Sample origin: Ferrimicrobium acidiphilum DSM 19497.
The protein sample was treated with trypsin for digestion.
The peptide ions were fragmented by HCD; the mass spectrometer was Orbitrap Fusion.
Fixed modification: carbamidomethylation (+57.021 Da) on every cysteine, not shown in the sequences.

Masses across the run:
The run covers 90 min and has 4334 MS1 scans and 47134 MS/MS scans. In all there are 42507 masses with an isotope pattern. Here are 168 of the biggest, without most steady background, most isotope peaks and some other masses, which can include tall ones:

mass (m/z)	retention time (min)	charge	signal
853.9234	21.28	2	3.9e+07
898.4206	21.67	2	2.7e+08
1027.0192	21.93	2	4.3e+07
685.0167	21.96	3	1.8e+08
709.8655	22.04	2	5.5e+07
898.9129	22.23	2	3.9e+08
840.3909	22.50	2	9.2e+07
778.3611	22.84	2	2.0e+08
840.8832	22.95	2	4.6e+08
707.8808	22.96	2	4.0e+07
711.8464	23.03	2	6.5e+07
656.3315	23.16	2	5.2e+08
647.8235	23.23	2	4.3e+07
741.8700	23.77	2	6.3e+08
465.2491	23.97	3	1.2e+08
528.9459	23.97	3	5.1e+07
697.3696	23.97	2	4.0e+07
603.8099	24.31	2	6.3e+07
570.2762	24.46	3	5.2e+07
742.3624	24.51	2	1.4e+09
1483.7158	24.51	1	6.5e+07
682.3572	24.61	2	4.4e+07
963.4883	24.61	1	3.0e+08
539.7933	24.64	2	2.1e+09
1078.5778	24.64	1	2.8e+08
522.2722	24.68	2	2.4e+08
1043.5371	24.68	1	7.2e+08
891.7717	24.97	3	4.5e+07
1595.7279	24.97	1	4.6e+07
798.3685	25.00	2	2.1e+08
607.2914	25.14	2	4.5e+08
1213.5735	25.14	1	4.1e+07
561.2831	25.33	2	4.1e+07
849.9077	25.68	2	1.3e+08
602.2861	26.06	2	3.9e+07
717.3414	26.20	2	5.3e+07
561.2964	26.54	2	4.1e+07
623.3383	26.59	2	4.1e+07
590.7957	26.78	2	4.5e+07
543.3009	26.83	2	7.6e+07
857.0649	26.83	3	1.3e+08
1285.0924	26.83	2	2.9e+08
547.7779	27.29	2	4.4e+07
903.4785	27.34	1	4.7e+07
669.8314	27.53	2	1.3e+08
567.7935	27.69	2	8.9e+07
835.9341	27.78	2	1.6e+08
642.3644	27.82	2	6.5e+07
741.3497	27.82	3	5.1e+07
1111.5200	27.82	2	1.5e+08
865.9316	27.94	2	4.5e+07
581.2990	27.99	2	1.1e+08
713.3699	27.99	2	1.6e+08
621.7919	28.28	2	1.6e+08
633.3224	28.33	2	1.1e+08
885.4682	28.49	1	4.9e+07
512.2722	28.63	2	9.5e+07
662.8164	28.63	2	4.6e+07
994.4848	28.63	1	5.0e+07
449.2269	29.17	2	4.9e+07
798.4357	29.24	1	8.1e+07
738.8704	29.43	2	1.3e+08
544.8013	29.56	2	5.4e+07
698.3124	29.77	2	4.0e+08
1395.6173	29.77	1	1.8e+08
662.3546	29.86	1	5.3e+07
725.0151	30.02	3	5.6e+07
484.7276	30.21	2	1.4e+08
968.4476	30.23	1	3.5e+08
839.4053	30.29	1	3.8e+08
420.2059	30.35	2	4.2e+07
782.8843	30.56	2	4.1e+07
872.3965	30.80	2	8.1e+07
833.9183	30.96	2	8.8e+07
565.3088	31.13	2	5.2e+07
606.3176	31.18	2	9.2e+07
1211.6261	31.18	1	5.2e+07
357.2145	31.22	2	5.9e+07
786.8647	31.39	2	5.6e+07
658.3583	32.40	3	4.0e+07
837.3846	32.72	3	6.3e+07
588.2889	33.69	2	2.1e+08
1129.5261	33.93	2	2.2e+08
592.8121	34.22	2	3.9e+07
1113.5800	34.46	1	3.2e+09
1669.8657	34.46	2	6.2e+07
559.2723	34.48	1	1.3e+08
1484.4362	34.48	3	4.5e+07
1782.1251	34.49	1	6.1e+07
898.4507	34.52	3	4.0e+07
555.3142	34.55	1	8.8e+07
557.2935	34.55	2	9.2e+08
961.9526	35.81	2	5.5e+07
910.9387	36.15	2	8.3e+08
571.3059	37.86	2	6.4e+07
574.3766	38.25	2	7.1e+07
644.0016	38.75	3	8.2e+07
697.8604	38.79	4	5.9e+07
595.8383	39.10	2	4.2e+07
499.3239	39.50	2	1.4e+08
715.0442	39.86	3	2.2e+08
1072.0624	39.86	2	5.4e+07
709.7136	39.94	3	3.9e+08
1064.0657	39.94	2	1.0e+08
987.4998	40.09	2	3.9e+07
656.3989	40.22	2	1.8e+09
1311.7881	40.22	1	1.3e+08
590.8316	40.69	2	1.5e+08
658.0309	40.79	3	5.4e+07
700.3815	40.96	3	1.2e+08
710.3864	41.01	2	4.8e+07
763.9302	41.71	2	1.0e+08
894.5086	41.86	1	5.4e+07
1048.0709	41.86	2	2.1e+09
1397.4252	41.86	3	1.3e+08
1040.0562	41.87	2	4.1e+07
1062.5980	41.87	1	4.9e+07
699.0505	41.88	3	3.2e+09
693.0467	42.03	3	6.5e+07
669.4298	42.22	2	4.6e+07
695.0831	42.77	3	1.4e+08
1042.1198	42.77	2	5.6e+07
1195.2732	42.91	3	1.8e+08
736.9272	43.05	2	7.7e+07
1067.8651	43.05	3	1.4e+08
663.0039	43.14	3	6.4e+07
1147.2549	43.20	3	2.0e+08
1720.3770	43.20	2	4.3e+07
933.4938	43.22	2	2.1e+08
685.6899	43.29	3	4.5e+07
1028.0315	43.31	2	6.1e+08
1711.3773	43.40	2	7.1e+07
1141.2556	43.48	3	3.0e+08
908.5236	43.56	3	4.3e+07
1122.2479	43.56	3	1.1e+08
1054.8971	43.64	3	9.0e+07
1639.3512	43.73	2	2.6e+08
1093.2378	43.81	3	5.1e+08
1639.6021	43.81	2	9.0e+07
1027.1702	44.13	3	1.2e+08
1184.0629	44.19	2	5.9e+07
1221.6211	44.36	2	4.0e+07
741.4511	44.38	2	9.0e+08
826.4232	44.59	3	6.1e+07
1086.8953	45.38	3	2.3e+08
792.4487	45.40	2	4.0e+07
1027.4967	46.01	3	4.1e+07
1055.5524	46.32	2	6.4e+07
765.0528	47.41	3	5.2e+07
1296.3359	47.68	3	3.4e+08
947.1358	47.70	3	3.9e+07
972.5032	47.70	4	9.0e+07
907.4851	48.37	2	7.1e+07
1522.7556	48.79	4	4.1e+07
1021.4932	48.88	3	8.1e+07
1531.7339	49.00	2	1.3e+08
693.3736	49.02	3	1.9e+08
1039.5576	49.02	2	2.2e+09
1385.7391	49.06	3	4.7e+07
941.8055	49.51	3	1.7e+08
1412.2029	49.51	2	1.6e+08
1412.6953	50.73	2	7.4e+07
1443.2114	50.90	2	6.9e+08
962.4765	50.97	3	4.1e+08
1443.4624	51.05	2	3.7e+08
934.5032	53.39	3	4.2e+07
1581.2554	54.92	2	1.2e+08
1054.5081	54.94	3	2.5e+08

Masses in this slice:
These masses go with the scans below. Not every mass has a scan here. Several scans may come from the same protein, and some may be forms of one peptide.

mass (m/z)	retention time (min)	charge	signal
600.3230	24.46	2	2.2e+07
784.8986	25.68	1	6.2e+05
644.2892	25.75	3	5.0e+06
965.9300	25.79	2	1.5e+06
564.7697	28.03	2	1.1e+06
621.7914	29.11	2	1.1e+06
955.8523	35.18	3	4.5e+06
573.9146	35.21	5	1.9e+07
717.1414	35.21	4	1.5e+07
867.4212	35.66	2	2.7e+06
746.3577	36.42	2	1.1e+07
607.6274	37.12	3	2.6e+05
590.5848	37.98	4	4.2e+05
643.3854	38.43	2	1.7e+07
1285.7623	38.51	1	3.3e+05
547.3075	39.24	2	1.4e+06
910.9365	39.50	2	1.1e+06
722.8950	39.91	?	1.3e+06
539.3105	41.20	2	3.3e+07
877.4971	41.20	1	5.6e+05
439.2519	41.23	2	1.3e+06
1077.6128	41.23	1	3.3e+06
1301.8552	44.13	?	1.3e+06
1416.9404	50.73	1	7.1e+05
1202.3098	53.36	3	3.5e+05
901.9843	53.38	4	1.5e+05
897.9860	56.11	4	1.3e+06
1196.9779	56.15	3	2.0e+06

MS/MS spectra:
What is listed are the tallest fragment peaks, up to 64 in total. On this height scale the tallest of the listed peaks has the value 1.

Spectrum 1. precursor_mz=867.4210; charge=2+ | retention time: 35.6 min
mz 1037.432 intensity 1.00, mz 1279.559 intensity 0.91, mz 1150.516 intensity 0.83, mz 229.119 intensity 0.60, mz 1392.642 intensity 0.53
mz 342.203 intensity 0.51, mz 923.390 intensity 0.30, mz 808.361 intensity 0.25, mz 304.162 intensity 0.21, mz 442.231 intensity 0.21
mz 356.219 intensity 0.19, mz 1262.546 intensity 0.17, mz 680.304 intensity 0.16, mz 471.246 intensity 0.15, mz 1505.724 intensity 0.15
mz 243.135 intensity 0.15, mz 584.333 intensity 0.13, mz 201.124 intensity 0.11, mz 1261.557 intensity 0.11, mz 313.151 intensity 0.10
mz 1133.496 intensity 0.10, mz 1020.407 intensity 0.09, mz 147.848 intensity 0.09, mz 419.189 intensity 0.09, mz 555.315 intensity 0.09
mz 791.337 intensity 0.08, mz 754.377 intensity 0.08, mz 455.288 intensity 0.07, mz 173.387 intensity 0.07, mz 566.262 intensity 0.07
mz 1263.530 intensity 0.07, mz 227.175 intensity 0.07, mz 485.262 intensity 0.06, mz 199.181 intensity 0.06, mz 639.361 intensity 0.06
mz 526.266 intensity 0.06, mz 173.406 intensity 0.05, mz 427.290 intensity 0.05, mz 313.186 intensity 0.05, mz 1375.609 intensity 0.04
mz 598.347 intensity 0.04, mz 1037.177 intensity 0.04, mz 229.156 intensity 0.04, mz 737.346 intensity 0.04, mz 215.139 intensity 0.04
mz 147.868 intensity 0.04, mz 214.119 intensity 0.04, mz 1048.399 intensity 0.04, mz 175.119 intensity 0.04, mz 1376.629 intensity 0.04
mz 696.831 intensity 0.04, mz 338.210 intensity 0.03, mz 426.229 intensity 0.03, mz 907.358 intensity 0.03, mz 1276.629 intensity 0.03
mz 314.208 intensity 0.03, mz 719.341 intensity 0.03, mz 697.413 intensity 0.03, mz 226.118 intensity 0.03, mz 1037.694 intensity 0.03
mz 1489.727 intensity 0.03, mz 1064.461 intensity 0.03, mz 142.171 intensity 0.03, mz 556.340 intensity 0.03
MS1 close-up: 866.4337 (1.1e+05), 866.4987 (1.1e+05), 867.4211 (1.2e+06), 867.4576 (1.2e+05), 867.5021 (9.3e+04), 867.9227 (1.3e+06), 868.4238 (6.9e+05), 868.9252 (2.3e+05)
Annotation: {"y1 +R": 175.12, "y2 +E": 304.16, "y3 +D": 419.19, "y4 +F": 566.26, "y5 +N": 680.30, "y6 +Q": 808.36, "y7 +D": 923.39, "y8 +N": 1037.43, "y9 +L": 1150.52, "y10 +E": 1279.56, "y11 +L": 1392.64, "y11^2": 696.83, "y12 +I": 1505.72, "b2 +VE": 229.12, "b3 +I": 342.20, "b4 +L": 455.29, "b5 +E": 584.33, "b6 +L": 697.41, "y6-17": 791.34, "y8-17": 1020.41, "y9-17": 1133.50, "y10-18": 1261.56, "y10-17": 1262.55, "y11-17": 1375.61, "a2": 201.12, "a3": 314.21, "a4": 427.29, "a5": 556.34, "int(IL-28)": 199.18, "int(EI-28)": 215.14, "int(IL)": 227.18, "int(EI)": 243.14, "int(EIL-18)": 338.21, "int(EIL)": 356.22, "int(EILE)": 485.26}
Suggested sequence: VEILELNDQNFDER
P(correct): 99%
Alternatives: none close

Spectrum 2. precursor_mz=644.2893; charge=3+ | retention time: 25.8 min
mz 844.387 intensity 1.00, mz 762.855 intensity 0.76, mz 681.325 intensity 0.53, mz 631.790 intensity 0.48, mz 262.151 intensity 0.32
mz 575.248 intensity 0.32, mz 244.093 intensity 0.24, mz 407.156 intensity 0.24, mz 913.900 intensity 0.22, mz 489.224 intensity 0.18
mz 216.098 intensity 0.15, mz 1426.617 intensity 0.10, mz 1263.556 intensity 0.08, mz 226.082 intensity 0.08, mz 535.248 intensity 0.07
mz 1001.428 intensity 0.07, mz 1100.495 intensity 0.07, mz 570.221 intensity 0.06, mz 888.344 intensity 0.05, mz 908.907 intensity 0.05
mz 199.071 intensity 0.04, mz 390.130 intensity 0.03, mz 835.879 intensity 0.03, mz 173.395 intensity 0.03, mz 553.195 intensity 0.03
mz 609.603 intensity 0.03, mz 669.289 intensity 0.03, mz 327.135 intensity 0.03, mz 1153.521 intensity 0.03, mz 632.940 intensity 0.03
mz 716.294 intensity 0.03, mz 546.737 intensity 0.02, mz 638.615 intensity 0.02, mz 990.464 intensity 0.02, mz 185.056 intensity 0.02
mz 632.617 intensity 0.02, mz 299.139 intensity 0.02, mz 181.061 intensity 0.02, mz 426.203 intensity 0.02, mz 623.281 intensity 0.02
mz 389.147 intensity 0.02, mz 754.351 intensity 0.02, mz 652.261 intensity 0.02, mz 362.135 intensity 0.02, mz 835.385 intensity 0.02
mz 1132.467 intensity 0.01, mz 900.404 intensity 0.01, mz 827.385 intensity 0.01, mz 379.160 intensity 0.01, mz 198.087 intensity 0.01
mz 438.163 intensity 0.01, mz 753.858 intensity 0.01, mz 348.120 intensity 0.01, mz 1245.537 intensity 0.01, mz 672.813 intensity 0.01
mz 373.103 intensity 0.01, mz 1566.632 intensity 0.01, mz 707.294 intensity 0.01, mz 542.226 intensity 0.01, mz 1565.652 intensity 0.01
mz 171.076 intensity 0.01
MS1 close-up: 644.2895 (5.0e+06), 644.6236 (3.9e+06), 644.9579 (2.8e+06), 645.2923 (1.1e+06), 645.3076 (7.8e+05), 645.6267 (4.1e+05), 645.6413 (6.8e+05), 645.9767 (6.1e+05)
Annotation: {"y2 +SR": 262.15, "y5 +SAD": 535.25, "y7 +GN[Deamidated]": 707.29, "y9^2 +NR": 489.22, "y10^2 +D": 546.74, "y11^2 +G": 575.25, "y12^2 +L": 631.79, "y13^2 +V": 681.33, "y14^2 +Y": 762.86, "y15^2 +Y": 844.39, "y16^2 +E": 908.91, "b2 +NE": 244.09, "b3 +Y": 407.16, "b4 +Y": 570.22, "b5 +V": 669.29, "y11-17": 1132.47, "y12-17": 1245.54, "y12-17^2": 623.28, "y13-17^2": 672.81, "y14-18^2": 753.86, "y15-18^2": 835.39, "y15-17^2": 835.88, "y16-17^2": 900.40, "b2-18": 226.08, "b3-18": 389.15, "b3-17": 390.13, "b4-17": 553.20, "b5-17": 652.26, "a2": 216.10, "a3": 379.16, "a4": 542.23, "parent-17^3": 638.62, "int(YY-28)": 299.14, "int(YY)": 327.14, "int(YYV)": 426.20}
Suggested sequence: NEYYVLGDNRGN[Deamidated]SADSR
P(correct): 95%
Alternatives: none close

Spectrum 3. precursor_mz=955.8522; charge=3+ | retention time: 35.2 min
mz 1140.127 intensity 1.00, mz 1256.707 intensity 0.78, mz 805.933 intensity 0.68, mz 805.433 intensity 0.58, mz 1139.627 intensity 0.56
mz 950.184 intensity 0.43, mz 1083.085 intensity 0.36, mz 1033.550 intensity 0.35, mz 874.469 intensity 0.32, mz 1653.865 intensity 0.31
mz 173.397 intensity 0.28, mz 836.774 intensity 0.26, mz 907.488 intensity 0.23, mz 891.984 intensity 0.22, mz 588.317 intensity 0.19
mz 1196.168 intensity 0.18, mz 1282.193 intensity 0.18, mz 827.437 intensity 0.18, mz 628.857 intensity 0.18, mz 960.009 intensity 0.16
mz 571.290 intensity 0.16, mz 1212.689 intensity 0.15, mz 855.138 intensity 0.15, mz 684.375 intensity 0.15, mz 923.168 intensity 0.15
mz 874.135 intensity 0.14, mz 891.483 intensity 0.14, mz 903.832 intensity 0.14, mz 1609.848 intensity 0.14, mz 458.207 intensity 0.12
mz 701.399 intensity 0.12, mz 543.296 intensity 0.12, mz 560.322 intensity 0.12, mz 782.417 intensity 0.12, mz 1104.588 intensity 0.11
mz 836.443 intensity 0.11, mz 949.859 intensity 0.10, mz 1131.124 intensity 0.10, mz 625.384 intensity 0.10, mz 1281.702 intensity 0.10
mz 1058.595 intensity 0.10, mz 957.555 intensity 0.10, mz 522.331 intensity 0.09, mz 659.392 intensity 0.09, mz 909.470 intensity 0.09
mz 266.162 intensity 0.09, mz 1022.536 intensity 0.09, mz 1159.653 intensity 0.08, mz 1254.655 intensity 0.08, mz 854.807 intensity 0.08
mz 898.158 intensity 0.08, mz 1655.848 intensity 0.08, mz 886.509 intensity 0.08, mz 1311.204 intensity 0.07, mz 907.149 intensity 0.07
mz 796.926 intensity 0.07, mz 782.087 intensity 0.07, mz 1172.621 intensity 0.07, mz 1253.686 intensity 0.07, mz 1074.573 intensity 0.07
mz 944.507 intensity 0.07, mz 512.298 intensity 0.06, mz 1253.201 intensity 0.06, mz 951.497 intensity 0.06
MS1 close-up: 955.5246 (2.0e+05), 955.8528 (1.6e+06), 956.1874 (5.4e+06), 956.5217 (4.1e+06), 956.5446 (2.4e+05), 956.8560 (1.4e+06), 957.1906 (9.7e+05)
Annotation: {"y4": 522.33, "y5 +H": 659.39, "y8 +ANI": 957.56, "y9 +T": 1058.60, "y10 +T": 1159.65, "y11 +P": 1256.71, "y11^2": 628.86, "y15": 1653.87, "y15^2": 827.44, "y16^2 +K": 891.48, "y17^2 +H": 960.01, "y18^2 +F": 1033.55, "y19^2 +V": 1083.09, "y20^2 +I": 1139.63, "y21^2 +I": 1196.17, "y22^2 +N": 1253.20, "y23^2 +G": 1281.70, "y23^3": 854.81, "y24^3 +F": 903.83, "b6": 588.32, "b7 +I": 701.40, "b11": 1212.69, "b15": 1609.85, "b15^2": 805.43, "b22^2": 1172.62, "y17-17^2": 951.50, "y19-17^2": 1074.57, "b5-17": 458.21, "b6-17": 571.29, "b7-17": 684.38, "b15-17^2": 796.93, "a6": 560.32, "parent-18^3": 949.86, "parent-17^3": 950.18, "int(HK)": 266.16, "int(VFHK)": 512.30, "b15^2 isotope": 805.93, "y23^3 isotope": 855.14, "y16^2 isotope": 891.98, "y20^2 isotope": 1140.13, "y23^2 isotope": 1282.19}
Suggested sequence: VGFGNIIVFHKPANDPTTANIHYLVK
P(correct): 99%
Alternatives: none close

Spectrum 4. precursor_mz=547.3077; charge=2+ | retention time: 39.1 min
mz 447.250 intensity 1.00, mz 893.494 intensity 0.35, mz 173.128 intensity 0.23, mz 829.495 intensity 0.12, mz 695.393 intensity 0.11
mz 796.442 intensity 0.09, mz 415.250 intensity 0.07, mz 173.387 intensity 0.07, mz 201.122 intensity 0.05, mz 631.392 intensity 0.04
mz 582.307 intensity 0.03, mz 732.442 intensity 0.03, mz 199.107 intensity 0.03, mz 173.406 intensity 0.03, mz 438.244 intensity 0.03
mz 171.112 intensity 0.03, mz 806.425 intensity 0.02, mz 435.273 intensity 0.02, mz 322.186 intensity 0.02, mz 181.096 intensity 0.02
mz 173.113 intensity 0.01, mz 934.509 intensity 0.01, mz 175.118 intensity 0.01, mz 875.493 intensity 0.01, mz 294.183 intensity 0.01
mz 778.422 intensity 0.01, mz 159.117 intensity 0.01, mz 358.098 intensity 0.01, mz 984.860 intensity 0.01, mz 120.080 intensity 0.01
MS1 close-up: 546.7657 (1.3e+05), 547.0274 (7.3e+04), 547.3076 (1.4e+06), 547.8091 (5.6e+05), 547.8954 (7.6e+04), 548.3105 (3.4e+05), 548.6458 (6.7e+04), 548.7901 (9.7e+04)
Annotation: {"y1 +R": 175.12, "y2 +F": 322.19, "y3 +L": 435.27, "y4 +M[Oxidation]": 582.31, "y5 +L": 695.39, "y6 +T": 796.44, "y7 +P": 893.49, "y7^2": 447.25, "b2 +SI": 201.12, "y5-64": 631.39, "y6-64": 732.44, "y6-18": 778.42, "y7-64": 829.50, "y7-18": 875.49, "y7-64^2": 415.25, "y7-18^2": 438.24, "a2": 173.13, "int(PT-28)": 171.11, "int(PT-18)": 181.10, "int(PT)": 199.11, "immonium F": 120.08}
Suggested sequence: SIPTLM[Oxidation]LFR
P(correct): 99%
Alternatives: none close

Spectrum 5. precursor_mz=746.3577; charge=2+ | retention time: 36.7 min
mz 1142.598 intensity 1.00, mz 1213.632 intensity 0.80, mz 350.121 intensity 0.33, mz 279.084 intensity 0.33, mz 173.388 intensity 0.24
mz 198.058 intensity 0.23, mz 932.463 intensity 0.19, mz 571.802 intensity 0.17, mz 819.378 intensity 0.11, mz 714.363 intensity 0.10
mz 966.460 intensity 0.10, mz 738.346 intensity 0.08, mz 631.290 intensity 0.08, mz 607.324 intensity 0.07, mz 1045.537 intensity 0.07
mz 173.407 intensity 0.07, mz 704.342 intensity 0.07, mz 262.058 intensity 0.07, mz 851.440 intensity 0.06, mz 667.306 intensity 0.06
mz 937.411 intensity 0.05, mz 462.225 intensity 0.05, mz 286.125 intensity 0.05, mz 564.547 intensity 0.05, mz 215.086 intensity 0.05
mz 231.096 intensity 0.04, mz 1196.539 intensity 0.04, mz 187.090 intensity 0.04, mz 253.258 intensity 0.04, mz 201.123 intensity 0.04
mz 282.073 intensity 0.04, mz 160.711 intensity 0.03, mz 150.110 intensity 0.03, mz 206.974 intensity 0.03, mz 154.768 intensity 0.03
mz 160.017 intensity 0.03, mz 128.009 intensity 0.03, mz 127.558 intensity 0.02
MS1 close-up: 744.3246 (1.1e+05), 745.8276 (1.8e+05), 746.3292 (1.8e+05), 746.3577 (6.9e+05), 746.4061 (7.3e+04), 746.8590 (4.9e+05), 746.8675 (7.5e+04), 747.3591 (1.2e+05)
Annotation: {"y4": 462.23, "y6 +EI": 704.34, "y7 +D": 819.38, "y8 +L": 932.46, "y9 +I": 1045.54, "y10 +P": 1142.60, "y10^2": 571.80, "y11 +A": 1213.63, "y11^2": 607.32, "b2 +MM[Oxidation]": 279.08, "b3 +A": 350.12, "b2-64": 215.09, "b3-64": 286.13, "parent-64^2": 714.36}
Suggested sequence: MM[Oxidation]APILDEIAEDK
P(correct): 80%
Alternatives: M[Oxidation]MAPILDEIAEDK, 15%

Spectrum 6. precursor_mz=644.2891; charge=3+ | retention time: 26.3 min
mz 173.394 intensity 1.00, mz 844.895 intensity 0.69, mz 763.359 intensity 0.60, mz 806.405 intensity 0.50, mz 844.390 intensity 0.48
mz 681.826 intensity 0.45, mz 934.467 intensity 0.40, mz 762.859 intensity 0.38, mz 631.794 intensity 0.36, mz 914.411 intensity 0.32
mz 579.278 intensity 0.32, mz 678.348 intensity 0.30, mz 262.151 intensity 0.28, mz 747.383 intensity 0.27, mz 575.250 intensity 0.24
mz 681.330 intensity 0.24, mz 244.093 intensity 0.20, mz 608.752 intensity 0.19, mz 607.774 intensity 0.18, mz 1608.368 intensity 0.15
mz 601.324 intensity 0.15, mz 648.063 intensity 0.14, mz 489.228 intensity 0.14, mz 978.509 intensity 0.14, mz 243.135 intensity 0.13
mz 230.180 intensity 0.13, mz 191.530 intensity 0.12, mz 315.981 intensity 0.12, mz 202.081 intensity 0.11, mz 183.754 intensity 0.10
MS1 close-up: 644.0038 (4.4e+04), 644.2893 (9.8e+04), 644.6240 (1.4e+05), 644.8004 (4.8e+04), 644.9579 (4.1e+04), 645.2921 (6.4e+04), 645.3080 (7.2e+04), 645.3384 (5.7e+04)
The same precursor as scan 2. A modification may sit on another residue here, which would move the fragments between the two sites. Recurring here: scan 2's b2, y2, y9^2, y11^2, y12^2, y13^2, y14^2 and y15^2.
Annotation: {"y2 +SR": 262.15, "y9^2": 489.23, "y11^2 +GD": 575.25, "y12^2 +L": 631.79, "y13^2 +V": 681.33, "y14^2 +Y": 762.86, "y15^2 +Y": 844.39, "b2 +NE": 244.09, "y14^2 isotope": 763.36, "y15^2 isotope": 844.90}
Suggested sequence: NEYYVLGDN[Deamidated]RGNSADSR
P(correct): 55%
Alternatives: NEYYVLGDNRGN[Deamidated]SADSR, 30%

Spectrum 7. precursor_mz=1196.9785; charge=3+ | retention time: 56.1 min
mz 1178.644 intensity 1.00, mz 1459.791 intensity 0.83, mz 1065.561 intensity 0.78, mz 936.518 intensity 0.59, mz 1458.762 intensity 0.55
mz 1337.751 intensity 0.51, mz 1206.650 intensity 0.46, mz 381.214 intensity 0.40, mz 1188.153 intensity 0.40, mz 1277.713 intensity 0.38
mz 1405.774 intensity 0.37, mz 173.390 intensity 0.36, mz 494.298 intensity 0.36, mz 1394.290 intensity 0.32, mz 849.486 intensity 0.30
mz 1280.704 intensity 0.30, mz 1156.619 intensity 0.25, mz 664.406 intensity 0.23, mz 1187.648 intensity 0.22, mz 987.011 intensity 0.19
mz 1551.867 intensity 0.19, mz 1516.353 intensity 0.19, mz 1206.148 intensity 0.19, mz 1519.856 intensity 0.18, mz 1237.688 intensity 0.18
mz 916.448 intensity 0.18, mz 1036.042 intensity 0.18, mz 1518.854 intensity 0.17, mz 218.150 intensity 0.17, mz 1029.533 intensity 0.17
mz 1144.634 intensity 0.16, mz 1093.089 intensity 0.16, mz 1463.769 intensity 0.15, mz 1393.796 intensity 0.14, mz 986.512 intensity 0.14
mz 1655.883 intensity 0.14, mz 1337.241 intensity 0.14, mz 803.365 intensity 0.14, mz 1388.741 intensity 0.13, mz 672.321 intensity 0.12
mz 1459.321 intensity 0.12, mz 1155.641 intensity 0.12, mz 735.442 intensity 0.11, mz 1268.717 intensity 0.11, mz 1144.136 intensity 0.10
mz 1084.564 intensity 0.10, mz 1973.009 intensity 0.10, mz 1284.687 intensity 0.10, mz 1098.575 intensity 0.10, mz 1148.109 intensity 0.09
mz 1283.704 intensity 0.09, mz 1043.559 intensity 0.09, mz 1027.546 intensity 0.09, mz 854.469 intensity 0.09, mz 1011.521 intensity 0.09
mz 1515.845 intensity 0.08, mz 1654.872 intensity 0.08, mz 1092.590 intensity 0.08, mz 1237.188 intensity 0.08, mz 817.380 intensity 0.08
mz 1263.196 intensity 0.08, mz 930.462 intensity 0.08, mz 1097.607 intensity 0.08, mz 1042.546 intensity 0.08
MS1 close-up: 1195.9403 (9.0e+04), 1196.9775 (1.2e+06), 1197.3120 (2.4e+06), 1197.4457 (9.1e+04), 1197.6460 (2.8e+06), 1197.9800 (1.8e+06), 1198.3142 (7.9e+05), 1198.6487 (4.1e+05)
Annotation: {"y2 +AK": 218.15, "y3 +Y": 381.21, "y4 +I": 494.30, "y6 +GI": 664.41, "y7 +A": 735.44, "y8 +N": 849.49, "y9 +S": 936.52, "y10 +E": 1065.56, "y11 +L": 1178.64, "y12 +V": 1277.71, "y13 +Q": 1405.77, "y14 +I": 1518.85, "y21^2": 1144.14, "y22^2 +S": 1187.65, "y23^2 +V": 1237.19, "y24^2 +S": 1280.70, "y25^2 +L": 1337.24, "y26^2 +L": 1393.80, "y27^2 +M": 1459.32, "y28^2 +L": 1515.85, "b7": 672.32, "b8 +M": 803.37, "b9 +L": 916.45, "b10 +L": 1029.53, "b14": 1458.76, "b16 +PV": 1654.87, "b19^2 +STE": 986.51, "b20^2 +V": 1036.04, "b21^2 +I": 1092.59, "b22^2 +Q": 1156.62, "b23^2 +V": 1206.15, "y13-17": 1388.74, "b10-18": 1011.52, "b22-17^2": 1148.11, "b19^2 isotope": 987.01, "b21^2 isotope": 1093.09, "y21^2 isotope": 1144.63, "y22^2 isotope": 1188.15, "b23^2 isotope": 1206.65, "y23^2 isotope": 1237.69, "y26^2 isotope": 1394.29, "y28^2 isotope": 1516.35, "y14 isotope": 1519.86, "b16 isotope": 1655.88}
Suggested sequence: VDDGTALMLLSVSRPVSTEVIQVLESNAGIIYAK
P(correct): 99%
Alternatives: none close

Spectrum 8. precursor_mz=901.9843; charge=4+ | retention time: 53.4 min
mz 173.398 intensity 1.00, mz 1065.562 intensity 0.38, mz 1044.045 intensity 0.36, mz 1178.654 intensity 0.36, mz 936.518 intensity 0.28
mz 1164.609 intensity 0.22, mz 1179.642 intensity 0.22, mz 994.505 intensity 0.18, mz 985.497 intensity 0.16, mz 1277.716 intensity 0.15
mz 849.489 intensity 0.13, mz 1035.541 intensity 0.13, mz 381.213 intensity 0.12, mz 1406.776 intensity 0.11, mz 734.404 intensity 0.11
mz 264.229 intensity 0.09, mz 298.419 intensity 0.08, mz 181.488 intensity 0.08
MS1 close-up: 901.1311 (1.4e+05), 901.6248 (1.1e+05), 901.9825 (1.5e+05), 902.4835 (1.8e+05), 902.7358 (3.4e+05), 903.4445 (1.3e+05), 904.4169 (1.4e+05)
Relative to scan 7, the neutral mass is about 15.99 Da heavier. Recurring here: that scan's y3, y8, y9, y10, y11 and y12. Shifted by that mass, divided by the ion's charge: that scan's b19^2 to 994.51, b20^2 to 1044.05, b22^2 to 1164.61.
Annotation: {"y3 +YAK": 381.21, "y8": 849.49, "y9 +S": 936.52, "y10 +E": 1065.56, "y11 +L": 1178.65, "y12 +V": 1277.72, "b19^2": 994.51, "b20^2 +V": 1044.05, "b22^2 +IQ": 1164.61, "b19-18^2": 985.50, "b20-17^2": 1035.54}
Suggested sequence: VDDGTALM[Oxidation]LLSVSRPVSTEVIQVLESNAGIIYAK
P(correct): 60%
Alternatives: none close

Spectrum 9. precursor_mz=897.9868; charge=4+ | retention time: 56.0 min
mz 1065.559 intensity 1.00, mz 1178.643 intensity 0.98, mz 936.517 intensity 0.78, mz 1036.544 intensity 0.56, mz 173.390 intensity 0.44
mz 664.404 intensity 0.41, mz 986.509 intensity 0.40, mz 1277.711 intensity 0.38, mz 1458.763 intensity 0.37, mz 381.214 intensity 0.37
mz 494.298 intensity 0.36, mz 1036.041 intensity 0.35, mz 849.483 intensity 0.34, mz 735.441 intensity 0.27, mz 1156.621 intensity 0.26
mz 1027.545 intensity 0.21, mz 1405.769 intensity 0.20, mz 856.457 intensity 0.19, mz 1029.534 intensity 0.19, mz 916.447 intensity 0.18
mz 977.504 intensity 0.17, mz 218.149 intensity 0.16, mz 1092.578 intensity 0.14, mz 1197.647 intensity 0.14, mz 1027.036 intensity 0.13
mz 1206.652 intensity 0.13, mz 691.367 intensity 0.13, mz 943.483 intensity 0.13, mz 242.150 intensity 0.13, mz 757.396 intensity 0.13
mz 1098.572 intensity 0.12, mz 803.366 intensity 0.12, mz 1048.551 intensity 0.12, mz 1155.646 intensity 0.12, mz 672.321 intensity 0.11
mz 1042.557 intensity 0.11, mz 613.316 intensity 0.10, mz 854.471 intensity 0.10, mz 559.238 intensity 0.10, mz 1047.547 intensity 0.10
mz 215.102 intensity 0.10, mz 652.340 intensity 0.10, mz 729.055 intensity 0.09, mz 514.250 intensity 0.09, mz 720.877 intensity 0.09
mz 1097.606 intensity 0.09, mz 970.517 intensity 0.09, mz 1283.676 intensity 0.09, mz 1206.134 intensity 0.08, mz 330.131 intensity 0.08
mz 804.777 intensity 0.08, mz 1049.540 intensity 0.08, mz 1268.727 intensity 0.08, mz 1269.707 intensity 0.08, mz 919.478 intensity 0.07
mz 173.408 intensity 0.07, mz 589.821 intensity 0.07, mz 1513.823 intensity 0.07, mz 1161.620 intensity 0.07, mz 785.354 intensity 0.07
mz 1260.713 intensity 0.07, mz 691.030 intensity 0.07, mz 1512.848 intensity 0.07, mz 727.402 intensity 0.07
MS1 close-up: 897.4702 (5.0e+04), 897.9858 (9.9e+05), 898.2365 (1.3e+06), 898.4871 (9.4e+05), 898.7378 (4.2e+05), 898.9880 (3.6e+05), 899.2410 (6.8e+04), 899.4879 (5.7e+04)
The same neutral mass as scan 7, at another charge and at about the same time. The peaks in common include that scan's y6, y7, y8, y9, y10, y11, y12 and y13.
Annotation: {"y2 +AK": 218.15, "y3 +Y": 381.21, "y4 +I": 494.30, "y6 +GI": 664.40, "y7 +A": 735.44, "y8 +N": 849.48, "y9 +S": 936.52, "y10 +E": 1065.56, "y11 +L": 1178.64, "y11^2": 589.82, "y12 +V": 1277.71, "y13 +Q": 1405.77, "b2 +VD": 215.10, "b3 +D": 330.13, "b6 +GTA": 559.24, "b7 +L": 672.32, "b8 +M": 803.37, "b9 +L": 916.45, "b10 +L": 1029.53, "b14": 1458.76, "b19^2": 986.51, "b20^2 +V": 1036.04, "b21^2 +I": 1092.58, "b22^2 +Q": 1156.62, "y10-18": 1047.55, "y11-17": 1161.62, "b8-18": 785.35, "b14-18^2": 720.88, "b19-18^2": 977.50, "b20-18^2": 1027.04, "int(IQ)": 242.15, "int(PVSTE)": 514.25, "int(PVSTEV)": 613.32, "b20-18^2 isotope": 1027.55, "b20^2 isotope": 1036.54, "y10-18 isotope": 1048.55}
Suggested sequence: VDDGTALMLLSVSRPVSTEVIQVLESNAGIIYAK
P(correct): 99%
Alternatives: none close

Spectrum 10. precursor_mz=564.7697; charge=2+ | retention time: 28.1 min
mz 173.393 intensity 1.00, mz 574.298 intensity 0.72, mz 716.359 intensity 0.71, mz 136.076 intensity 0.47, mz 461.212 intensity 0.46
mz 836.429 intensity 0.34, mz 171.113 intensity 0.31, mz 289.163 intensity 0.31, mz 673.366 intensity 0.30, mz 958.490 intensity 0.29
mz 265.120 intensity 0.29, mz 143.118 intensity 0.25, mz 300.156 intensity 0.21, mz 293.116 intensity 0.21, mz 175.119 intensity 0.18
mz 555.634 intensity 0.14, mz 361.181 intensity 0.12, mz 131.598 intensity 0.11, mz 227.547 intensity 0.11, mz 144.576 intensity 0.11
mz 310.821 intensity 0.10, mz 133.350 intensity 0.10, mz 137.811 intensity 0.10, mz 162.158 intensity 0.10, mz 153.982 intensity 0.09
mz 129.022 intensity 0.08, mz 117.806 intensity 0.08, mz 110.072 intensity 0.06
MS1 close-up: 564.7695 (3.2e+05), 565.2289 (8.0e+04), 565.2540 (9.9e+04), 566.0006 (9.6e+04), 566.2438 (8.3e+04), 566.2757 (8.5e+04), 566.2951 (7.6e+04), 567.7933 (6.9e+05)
Annotation: {"y1 +R": 175.12, "y2 +N": 289.16, "y4 +GD": 461.21, "y5 +L": 574.30, "y6 +V": 673.37, "y7 +Y": 836.43, "b2 +EY": 293.12, "a2": 265.12, "int(LG-28)": 143.12, "int(LG)": 171.11, "immonium Y": 136.08}
Suggested sequence: EYYVLGDNR
P(correct): 99%
Alternatives: none close

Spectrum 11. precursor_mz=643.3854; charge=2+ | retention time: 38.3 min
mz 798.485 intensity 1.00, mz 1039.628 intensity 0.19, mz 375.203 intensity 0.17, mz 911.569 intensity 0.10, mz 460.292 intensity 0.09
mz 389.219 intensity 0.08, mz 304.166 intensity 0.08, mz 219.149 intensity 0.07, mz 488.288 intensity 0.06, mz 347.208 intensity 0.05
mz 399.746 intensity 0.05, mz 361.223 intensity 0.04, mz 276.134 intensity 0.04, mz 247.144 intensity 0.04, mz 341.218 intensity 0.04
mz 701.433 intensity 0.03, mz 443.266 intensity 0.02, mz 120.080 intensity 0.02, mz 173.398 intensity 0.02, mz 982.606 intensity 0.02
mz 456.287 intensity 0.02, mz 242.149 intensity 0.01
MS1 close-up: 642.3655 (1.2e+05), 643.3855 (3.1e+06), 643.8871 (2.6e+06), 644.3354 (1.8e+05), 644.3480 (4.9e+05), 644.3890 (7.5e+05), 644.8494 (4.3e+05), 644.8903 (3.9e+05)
Annotation: {"y7": 701.43, "y8 +P": 798.49, "y8^2": 399.75, "y9 +I": 911.57, "y9^2": 456.29, "y10 +A": 982.61, "y11 +G": 1039.63, "b2 +VF": 247.14, "b3 +G": 304.17, "b4 +A": 375.20, "b5 +I": 488.29, "a2": 219.15, "a4": 347.21, "a5": 460.29, "int(GAI)": 242.15, "int(FGA)": 276.13, "int(FGAI)": 389.22, "immonium F": 120.08}
Suggested sequence: VFGAIPGSLIVGR
P(correct): 90%
Alternatives: none close

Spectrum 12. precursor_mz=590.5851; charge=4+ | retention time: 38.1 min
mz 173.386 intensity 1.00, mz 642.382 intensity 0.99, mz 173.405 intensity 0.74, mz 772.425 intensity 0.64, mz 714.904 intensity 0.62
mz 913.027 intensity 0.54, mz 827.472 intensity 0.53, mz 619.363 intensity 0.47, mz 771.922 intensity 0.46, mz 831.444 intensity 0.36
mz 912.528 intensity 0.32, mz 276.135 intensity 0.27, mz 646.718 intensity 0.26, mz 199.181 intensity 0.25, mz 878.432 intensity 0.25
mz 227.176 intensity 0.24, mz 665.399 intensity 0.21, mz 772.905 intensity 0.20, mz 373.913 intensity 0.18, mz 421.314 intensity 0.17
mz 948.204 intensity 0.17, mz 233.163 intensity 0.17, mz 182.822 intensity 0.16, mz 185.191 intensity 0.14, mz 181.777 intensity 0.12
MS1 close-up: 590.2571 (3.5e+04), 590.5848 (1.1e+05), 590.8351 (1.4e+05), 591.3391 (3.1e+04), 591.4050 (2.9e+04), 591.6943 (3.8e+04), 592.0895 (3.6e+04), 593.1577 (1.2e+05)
Annotation: {"y5": 619.36, "y7 +PD": 831.44, "y11^2": 642.38, "y15^2": 827.47, "y17^2 +GI": 912.53, "b2 +FQ": 276.14, "b8": 878.43, "int(PVKKPD)": 665.40, "y17^2 isotope": 913.03}
Suggested sequence: FQFLGIGDVVPVKKPDPAIYR
P(correct): 90%
Alternatives: none close

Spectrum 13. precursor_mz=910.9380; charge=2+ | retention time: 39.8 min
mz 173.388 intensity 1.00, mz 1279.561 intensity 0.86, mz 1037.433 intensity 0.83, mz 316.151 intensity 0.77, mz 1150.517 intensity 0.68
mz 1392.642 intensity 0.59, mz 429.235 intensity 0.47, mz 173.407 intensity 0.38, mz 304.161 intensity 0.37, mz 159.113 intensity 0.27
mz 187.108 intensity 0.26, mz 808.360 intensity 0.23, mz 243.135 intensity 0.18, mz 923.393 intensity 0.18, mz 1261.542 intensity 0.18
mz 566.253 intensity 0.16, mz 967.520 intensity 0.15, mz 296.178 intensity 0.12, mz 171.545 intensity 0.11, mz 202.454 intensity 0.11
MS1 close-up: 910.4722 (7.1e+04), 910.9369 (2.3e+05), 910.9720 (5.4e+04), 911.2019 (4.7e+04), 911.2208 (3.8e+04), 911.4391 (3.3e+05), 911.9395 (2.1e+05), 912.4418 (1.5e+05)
Relative to scan 1, this peptide measures about 87.03 Da heavier. Recurring here: that scan's y2, y4, y6, y7, y8, y9, y10 and y11. Shifted by that mass: scan 1's b2 to 316.15 (b3 here), b3 to 429.24 (b4 here).
Annotation: {"y2 +ER": 304.16, "y4 +FD": 566.25, "y6 +QN": 808.36, "y7 +D": 923.39, "y8 +N": 1037.43, "y9 +L": 1150.52, "y10 +E": 1279.56, "y11 +L": 1392.64, "b2 +SV": 187.11, "b3 +E": 316.15, "b4 +I": 429.24, "y10-18": 1261.54, "a2": 159.11, "int(EI)": 243.14}
Suggested sequence: SVEILELNDQNFDER
P(correct): 99%
Alternatives: none close

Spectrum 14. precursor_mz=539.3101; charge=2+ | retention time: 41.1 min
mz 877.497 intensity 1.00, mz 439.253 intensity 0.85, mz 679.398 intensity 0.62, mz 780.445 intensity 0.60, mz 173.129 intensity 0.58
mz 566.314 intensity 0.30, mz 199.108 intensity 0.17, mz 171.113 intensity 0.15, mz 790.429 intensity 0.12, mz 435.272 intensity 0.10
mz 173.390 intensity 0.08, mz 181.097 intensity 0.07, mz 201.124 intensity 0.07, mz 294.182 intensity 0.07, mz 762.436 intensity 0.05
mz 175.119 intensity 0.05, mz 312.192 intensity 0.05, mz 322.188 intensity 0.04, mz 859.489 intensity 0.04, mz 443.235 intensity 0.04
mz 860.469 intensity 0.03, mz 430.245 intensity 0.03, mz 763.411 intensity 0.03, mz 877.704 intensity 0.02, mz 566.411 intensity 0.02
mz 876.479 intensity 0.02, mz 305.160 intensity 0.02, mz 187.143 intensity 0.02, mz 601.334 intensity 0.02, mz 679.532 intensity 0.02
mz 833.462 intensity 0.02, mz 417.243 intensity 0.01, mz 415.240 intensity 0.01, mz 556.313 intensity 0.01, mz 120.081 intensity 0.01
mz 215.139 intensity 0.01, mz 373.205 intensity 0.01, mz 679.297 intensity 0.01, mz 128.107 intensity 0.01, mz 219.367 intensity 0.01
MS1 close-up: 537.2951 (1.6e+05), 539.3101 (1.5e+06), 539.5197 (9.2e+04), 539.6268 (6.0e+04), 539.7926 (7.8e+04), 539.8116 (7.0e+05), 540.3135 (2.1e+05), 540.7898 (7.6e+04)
Compared with scan 4, the neutral mass is about 16.00 Da lighter. The peaks in common include scan 4's b2, y1, y2 and y3. Shifted by that mass, divided by the ion's charge: that scan's y4 to 566.31, y5 to 679.40, y6 to 780.45, y7 to 877.50, y7^2 to 439.25.
Annotation: {"y1 +R": 175.12, "y2 +F": 322.19, "y3 +L": 435.27, "y4 +M": 566.31, "y5 +L": 679.40, "y6 +T": 780.45, "y7 +P": 877.50, "y7^2": 439.25, "b2 +SI": 201.12, "y2-17": 305.16, "y6-18": 762.44, "y6-17": 763.41, "y7-18": 859.49, "y7-17": 860.47, "y7-18^2": 430.25, "a2": 173.13, "int(PT-28)": 171.11, "int(PT-18)": 181.10, "int(TL-28)": 187.14, "int(PT)": 199.11, "int(TL)": 215.14, "int(IPT-18)": 294.18, "int(IPT)": 312.19, "int(PTLM)": 443.24, "immonium F": 120.08}
Suggested sequence: SIPTLMLFR
P(correct): 99%
Alternatives: none close

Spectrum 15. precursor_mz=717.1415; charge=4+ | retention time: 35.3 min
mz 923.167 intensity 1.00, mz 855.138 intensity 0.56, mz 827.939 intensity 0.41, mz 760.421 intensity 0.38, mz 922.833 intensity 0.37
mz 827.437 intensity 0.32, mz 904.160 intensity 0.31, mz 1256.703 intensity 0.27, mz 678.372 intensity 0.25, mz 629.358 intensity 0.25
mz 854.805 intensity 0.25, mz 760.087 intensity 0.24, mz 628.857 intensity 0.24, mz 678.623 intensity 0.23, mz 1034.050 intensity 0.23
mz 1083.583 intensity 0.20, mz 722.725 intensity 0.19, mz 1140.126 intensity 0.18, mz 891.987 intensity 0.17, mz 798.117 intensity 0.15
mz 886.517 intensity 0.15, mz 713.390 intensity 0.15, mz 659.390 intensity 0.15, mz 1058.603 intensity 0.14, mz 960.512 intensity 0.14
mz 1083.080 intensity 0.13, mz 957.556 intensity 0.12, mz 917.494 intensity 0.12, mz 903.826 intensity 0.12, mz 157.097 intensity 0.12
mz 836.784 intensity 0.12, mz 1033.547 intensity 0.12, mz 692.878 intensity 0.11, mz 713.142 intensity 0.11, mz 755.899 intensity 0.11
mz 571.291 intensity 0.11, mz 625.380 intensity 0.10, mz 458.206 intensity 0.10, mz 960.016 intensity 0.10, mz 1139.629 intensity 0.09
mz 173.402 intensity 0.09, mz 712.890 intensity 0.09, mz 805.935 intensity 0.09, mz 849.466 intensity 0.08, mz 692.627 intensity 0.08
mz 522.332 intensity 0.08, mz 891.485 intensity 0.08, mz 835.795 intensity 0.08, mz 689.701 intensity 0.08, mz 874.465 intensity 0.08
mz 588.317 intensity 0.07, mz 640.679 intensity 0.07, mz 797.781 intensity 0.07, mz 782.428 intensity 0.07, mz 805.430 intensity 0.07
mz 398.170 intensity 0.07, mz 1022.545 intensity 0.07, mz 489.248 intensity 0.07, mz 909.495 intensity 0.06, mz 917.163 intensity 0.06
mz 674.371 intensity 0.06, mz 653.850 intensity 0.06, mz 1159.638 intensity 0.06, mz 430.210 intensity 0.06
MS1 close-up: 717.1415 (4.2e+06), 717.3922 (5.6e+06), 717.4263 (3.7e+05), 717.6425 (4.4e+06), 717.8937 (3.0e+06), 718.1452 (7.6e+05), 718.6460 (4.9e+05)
Same neutral mass as scan 3, in a different charge state and at about the same time. Recurring here: that scan's y15^2, y16^2, y17^2, y18^2, y19^2, y20^2, y23^3 and y24^3.
Annotation: {"y4": 522.33, "y5 +H": 659.39, "y7 +NI": 886.52, "y8 +A": 957.56, "y9 +T": 1058.60, "y11 +PT": 1256.70, "y11^2": 628.86, "y15^2": 827.44, "y16^2 +K": 891.49, "y17^2 +H": 960.02, "y18^2 +F": 1033.55, "y19^2 +V": 1083.08, "y20^2 +I": 1139.63, "y20^3": 760.09, "y21^3 +I": 797.78, "y22^3 +N": 835.80, "y23^3 +G": 854.81, "y24^3 +F": 903.83, "y25^3 +G": 922.83, "b2 +VG": 157.10, "b6": 588.32, "b15^2": 805.43, "b5-17": 458.21, "b6-17": 571.29, "parent-17^4": 712.89, "int(PAND)": 398.17, "y11^2 isotope": 629.36, "parent-17^4 isotope": 713.14, "parent-17^4 2nd isotope": 713.39, "y20^3 isotope": 760.42, "y21^3 isotope": 798.12, "b15^2 isotope": 805.94, "y15^2 isotope": 827.94, "y23^3 isotope": 855.14, "y16^2 isotope": 891.99, "y24^3 isotope": 904.16, "y25^3 isotope": 923.17, "y17^2 isotope": 960.51, "y18^2 isotope": 1034.05, "y19^2 isotope": 1083.58, "y20^2 isotope": 1140.13}
Suggested sequence: VGFGNIIVFHKPANDPTTANIHYLVK
P(correct): 99%
Alternatives: none close

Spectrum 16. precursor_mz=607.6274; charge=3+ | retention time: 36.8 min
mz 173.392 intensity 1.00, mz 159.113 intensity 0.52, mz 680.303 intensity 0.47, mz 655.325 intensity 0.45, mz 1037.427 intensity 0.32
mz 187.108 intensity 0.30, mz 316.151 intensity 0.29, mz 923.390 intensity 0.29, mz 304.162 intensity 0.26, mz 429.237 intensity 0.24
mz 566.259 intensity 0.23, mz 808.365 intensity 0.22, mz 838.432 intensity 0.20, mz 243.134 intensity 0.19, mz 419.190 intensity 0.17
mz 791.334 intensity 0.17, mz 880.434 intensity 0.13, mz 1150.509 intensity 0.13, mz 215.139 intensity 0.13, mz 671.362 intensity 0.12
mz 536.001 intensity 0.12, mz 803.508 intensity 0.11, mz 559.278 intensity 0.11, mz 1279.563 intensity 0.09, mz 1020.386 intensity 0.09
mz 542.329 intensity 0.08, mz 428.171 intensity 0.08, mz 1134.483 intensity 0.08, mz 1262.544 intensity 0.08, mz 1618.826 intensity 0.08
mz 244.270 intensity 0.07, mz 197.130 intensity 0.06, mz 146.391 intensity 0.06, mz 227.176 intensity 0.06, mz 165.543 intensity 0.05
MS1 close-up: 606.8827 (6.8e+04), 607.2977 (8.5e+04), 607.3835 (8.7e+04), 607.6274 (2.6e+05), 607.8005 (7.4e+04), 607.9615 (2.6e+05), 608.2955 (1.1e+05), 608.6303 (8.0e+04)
The same neutral mass as scan 13, in a different charge state, but 3 min earlier. The peaks in common include that scan's b4, y2, y4, y6, y7, y8, y9 and y10.
Annotation: {"y2 +ER": 304.16, "y3 +D": 419.19, "y4 +F": 566.26, "y5 +N": 680.30, "y6 +Q": 808.37, "y7 +D": 923.39, "y8 +N": 1037.43, "y9 +L": 1150.51, "y10 +E": 1279.56, "b2 +SV": 187.11, "b3 +E": 316.15, "b4 +I": 429.24, "b5 +L": 542.33, "b6 +E": 671.36, "y6-17": 791.33, "y10-17": 1262.54, "a2": 159.11, "int(EI-28)": 215.14, "int(IL)": 227.18, "int(EI)": 243.13}
Suggested sequence: SVEILELNDQNFDER
P(correct): 99%
Alternatives: none close

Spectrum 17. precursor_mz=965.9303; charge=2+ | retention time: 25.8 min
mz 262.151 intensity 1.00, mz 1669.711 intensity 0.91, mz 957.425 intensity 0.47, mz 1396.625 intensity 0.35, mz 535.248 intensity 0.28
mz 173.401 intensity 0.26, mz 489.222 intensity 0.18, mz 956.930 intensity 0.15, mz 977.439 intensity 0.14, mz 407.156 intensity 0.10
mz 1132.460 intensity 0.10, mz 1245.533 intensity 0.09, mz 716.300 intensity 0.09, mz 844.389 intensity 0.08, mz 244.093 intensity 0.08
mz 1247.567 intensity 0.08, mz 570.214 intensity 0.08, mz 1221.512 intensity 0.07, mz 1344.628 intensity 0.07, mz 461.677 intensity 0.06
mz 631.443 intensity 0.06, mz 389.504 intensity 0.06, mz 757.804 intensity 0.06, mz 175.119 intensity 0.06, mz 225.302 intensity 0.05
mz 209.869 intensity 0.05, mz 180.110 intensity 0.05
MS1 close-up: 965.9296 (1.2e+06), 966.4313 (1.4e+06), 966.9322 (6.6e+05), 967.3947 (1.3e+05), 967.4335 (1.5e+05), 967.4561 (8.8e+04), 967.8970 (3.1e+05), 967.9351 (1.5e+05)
Same neutral mass as scan 2, at another charge and at about the same time. Shared peaks include that scan's b2, b3, b4, y2, y5, y9^2 and y15^2.
Annotation: {"y1 +R": 175.12, "y2 +S": 262.15, "y5 +SAD": 535.25, "y9": 977.44, "y9^2": 489.22, "y15^2": 844.39, "b2 +NE": 244.09, "b3 +Y": 407.16, "b4 +Y": 570.21, "b12": 1396.63, "b15 +SAD": 1669.71, "y11-17": 1132.46, "parent-18^2": 956.93, "parent-17^2": 957.43}
Suggested sequence: NEYYVLGDNRGN[Deamidated]SADSR
P(correct): 90%
Alternatives: none close

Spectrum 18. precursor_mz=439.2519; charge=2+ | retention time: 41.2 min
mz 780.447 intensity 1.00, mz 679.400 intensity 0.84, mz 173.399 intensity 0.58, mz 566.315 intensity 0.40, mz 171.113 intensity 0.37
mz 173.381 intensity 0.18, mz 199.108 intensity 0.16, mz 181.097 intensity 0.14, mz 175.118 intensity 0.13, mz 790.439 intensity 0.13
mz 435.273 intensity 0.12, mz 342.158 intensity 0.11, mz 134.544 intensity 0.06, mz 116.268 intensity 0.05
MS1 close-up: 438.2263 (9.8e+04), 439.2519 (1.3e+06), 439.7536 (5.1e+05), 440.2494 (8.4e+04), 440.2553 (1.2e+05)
Compared with scan 14, this peptide measures about 200.12 Da lighter. Shared peaks include scan 14's y1, y3, y4, y5 and y6.
Annotation: {"y1 +R": 175.12, "y3 +LF": 435.27, "y4 +M": 566.32, "y5 +L": 679.40, "y6 +T": 780.45, "b2 +PT": 199.11, "b2-18": 181.10, "a2": 171.11}
Suggested sequence: PTLMLFR
P(correct): 99%
Alternatives: none close

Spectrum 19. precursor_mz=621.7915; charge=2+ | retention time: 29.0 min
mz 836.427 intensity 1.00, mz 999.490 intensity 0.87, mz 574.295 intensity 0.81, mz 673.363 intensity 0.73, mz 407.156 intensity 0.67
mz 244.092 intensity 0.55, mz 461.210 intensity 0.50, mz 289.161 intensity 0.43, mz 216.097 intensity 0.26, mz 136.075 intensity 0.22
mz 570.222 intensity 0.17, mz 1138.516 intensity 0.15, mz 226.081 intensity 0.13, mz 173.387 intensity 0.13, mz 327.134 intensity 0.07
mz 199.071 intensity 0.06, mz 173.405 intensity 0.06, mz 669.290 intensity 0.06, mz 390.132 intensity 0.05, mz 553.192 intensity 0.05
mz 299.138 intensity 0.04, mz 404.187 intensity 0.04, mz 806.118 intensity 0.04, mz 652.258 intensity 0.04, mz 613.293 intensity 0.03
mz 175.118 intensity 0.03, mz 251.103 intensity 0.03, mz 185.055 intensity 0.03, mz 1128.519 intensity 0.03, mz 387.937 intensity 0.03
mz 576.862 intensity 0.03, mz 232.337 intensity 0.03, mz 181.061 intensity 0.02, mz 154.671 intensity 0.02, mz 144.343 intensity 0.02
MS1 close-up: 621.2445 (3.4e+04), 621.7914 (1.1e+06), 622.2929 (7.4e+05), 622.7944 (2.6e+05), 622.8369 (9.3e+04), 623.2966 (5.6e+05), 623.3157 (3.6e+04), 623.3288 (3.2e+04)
Against scan 10, the neutral mass is about 114.04 Da heavier. Shared peaks include scan 10's y1, y2, y4, y5, y6 and y7. Shifted by that mass: scan 10's b2 to 407.16 (b3 here).
Annotation: {"y1 +R": 175.12, "y2 +N": 289.16, "y3 +D": 404.19, "y4 +G": 461.21, "y5 +L": 574.30, "y6 +V": 673.36, "y7 +Y": 836.43, "y8 +Y": 999.49, "b2 +NE": 244.09, "b3 +Y": 407.16, "b4 +Y": 570.22, "b5 +V": 669.29, "b2-18": 226.08, "b3-17": 390.13, "b4-17": 553.19, "b5-17": 652.26, "a2": 216.10, "int(YY-28)": 299.14, "int(YY)": 327.13, "immonium Y": 136.08}
Suggested sequence: NEYYVLGDNR
P(correct): 99%
Alternatives: none close

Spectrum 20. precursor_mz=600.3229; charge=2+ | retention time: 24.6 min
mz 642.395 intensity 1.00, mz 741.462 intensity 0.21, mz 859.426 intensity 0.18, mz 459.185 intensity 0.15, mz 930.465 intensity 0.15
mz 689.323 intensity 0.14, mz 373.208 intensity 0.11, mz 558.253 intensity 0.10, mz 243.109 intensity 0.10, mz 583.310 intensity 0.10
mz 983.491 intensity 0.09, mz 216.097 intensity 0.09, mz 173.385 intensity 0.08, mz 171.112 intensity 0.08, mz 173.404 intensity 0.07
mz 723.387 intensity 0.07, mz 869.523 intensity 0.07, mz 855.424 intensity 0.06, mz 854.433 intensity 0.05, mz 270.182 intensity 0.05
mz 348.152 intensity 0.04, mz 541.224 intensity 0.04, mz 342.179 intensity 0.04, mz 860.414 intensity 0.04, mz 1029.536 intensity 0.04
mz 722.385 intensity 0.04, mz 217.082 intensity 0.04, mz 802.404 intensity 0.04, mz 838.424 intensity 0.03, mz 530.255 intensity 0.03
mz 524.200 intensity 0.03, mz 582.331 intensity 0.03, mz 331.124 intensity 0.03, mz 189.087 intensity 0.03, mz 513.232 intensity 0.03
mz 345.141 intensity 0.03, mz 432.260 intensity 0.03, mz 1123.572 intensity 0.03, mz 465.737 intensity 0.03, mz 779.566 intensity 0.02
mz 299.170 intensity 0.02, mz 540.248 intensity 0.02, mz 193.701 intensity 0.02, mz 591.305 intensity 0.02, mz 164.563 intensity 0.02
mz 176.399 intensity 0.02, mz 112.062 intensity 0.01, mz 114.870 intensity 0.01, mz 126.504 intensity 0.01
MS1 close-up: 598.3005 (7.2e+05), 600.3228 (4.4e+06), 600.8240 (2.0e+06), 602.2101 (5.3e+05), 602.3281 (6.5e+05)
Annotation: {"y4": 432.26, "y6 +PL": 642.40, "y7 +V": 741.46, "y8 +Q": 869.52, "b2 +SE": 217.08, "b3 +N": 331.12, "b4 +Q": 459.19, "b5 +V": 558.25, "b5-18": 540.25, "b5-17": 541.22, "a2": 189.09, "a5": 530.26, "int(LG)": 171.11, "int(NQ)": 243.11, "int(LGV)": 270.18, "int(NQV)": 342.18}
Suggested sequence: SENQVPLGVTR
P(correct): 99%
Alternatives: none close

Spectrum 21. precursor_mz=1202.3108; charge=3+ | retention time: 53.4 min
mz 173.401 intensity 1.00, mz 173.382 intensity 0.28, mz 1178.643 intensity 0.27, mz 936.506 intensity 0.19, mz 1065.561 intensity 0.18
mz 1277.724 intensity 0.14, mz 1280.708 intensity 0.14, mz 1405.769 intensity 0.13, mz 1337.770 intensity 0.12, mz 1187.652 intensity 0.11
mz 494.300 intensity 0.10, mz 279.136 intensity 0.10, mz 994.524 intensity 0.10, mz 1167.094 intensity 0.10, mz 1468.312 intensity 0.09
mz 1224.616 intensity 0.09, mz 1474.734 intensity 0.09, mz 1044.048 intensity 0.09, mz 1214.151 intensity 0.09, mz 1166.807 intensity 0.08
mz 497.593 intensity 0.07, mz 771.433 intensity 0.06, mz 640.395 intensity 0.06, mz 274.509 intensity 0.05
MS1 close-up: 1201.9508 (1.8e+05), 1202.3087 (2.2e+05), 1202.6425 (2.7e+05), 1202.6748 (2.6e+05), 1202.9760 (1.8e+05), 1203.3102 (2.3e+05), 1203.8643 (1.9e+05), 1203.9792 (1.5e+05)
Compared with scan 9, this peptide measures about 15.99 Da heavier. Shared peaks include that scan's y4, y9, y10, y11, y12 and y13. Moved by the same mass, divided by the ion's charge: scan 9's b14 to 1474.73, b20^2 to 1044.05.
Annotation: {"y4": 494.30, "y9": 936.51, "y10 +E": 1065.56, "y11 +L": 1178.64, "y12 +V": 1277.72, "y13 +Q": 1405.77, "y22^2": 1187.65, "y24^2 +SV": 1280.71, "b14": 1474.73, "b20^2": 1044.05, "b23^2 +IQV": 1214.15}
Suggested sequence: VDDGTALM[Oxidation]LLSVSRPVSTEVIQVLESNAGIIYAK
P(correct): 90%
Alternatives: none close

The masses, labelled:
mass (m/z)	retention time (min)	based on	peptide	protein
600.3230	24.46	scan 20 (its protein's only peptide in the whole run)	SENQVPLGVTR	ttrB (rests on one peptide)
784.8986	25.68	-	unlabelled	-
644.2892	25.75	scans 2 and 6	NEYYVLGDNRGN[Deamidated]SADSR	sipT
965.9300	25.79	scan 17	NEYYVLGDNRGN[Deamidated]SADSR	sipT
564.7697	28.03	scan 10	EYYVLGDNR	sipT
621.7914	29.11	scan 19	NEYYVLGDNR	sipT
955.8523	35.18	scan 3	VGFGNIIVFHKPANDPTTANIHYLVK	sipT
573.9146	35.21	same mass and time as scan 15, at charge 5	VGFGNIIVFHKPANDPTTANIHYLVK	sipT
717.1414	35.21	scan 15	VGFGNIIVFHKPANDPTTANIHYLVK	sipT
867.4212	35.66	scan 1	VEILELNDQNFDER	trxA2
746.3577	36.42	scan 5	MM[Oxidation]APILDEIAEDK (site uncertain)	trxA2
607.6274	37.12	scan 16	SVEILELNDQNFDER	trxA2
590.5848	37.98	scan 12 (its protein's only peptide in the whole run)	FQFLGIGDVVPVKKPDPAIYR	Phosphorylated carbohydrates phosphatase (A0A0D8FU21) (rests on one peptide)
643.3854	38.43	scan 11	VFGAIPGSLIVGR	sipT
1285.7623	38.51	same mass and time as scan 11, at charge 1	VFGAIPGSLIVGR	sipT
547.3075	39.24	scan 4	SIPTLM[Oxidation]LFR	trxA2
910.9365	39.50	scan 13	SVEILELNDQNFDER	trxA2
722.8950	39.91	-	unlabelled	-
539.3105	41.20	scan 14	SIPTLMLFR	trxA2
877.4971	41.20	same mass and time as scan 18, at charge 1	PTLMLFR	trxA2
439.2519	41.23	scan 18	PTLMLFR	trxA2
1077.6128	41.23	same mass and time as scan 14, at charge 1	SIPTLMLFR	trxA2
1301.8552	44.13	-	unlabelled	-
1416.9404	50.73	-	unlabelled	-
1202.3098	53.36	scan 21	VDDGTALM[Oxidation]LLSVSRPVSTEVIQVLESNAGIIYAK	serA
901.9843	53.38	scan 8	VDDGTALM[Oxidation]LLSVSRPVSTEVIQVLESNAGIIYAK (uncertain)	serA, if the peptide is right
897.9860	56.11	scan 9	VDDGTALMLLSVSRPVSTEVIQVLESNAGIIYAK	serA
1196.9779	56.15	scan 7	VDDGTALMLLSVSRPVSTEVIQVLESNAGIIYAK	serA

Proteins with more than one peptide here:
- Scans 1, 4, 5, 13, 14, 16 and 18: 5 peptides of Thioredoxin (trxA2, A0A0D8FT52). These scans cover residues 2-16, 38-50 and 75-83 of its 110 residues.
- Scans 2, 3, 6, 10, 11, 15, 17 and 19: 5 peptides of Signal peptidase I (sipT, A0A0D8FXK4). These scans cover residues 76-101 and 152-181 of its 195 residues.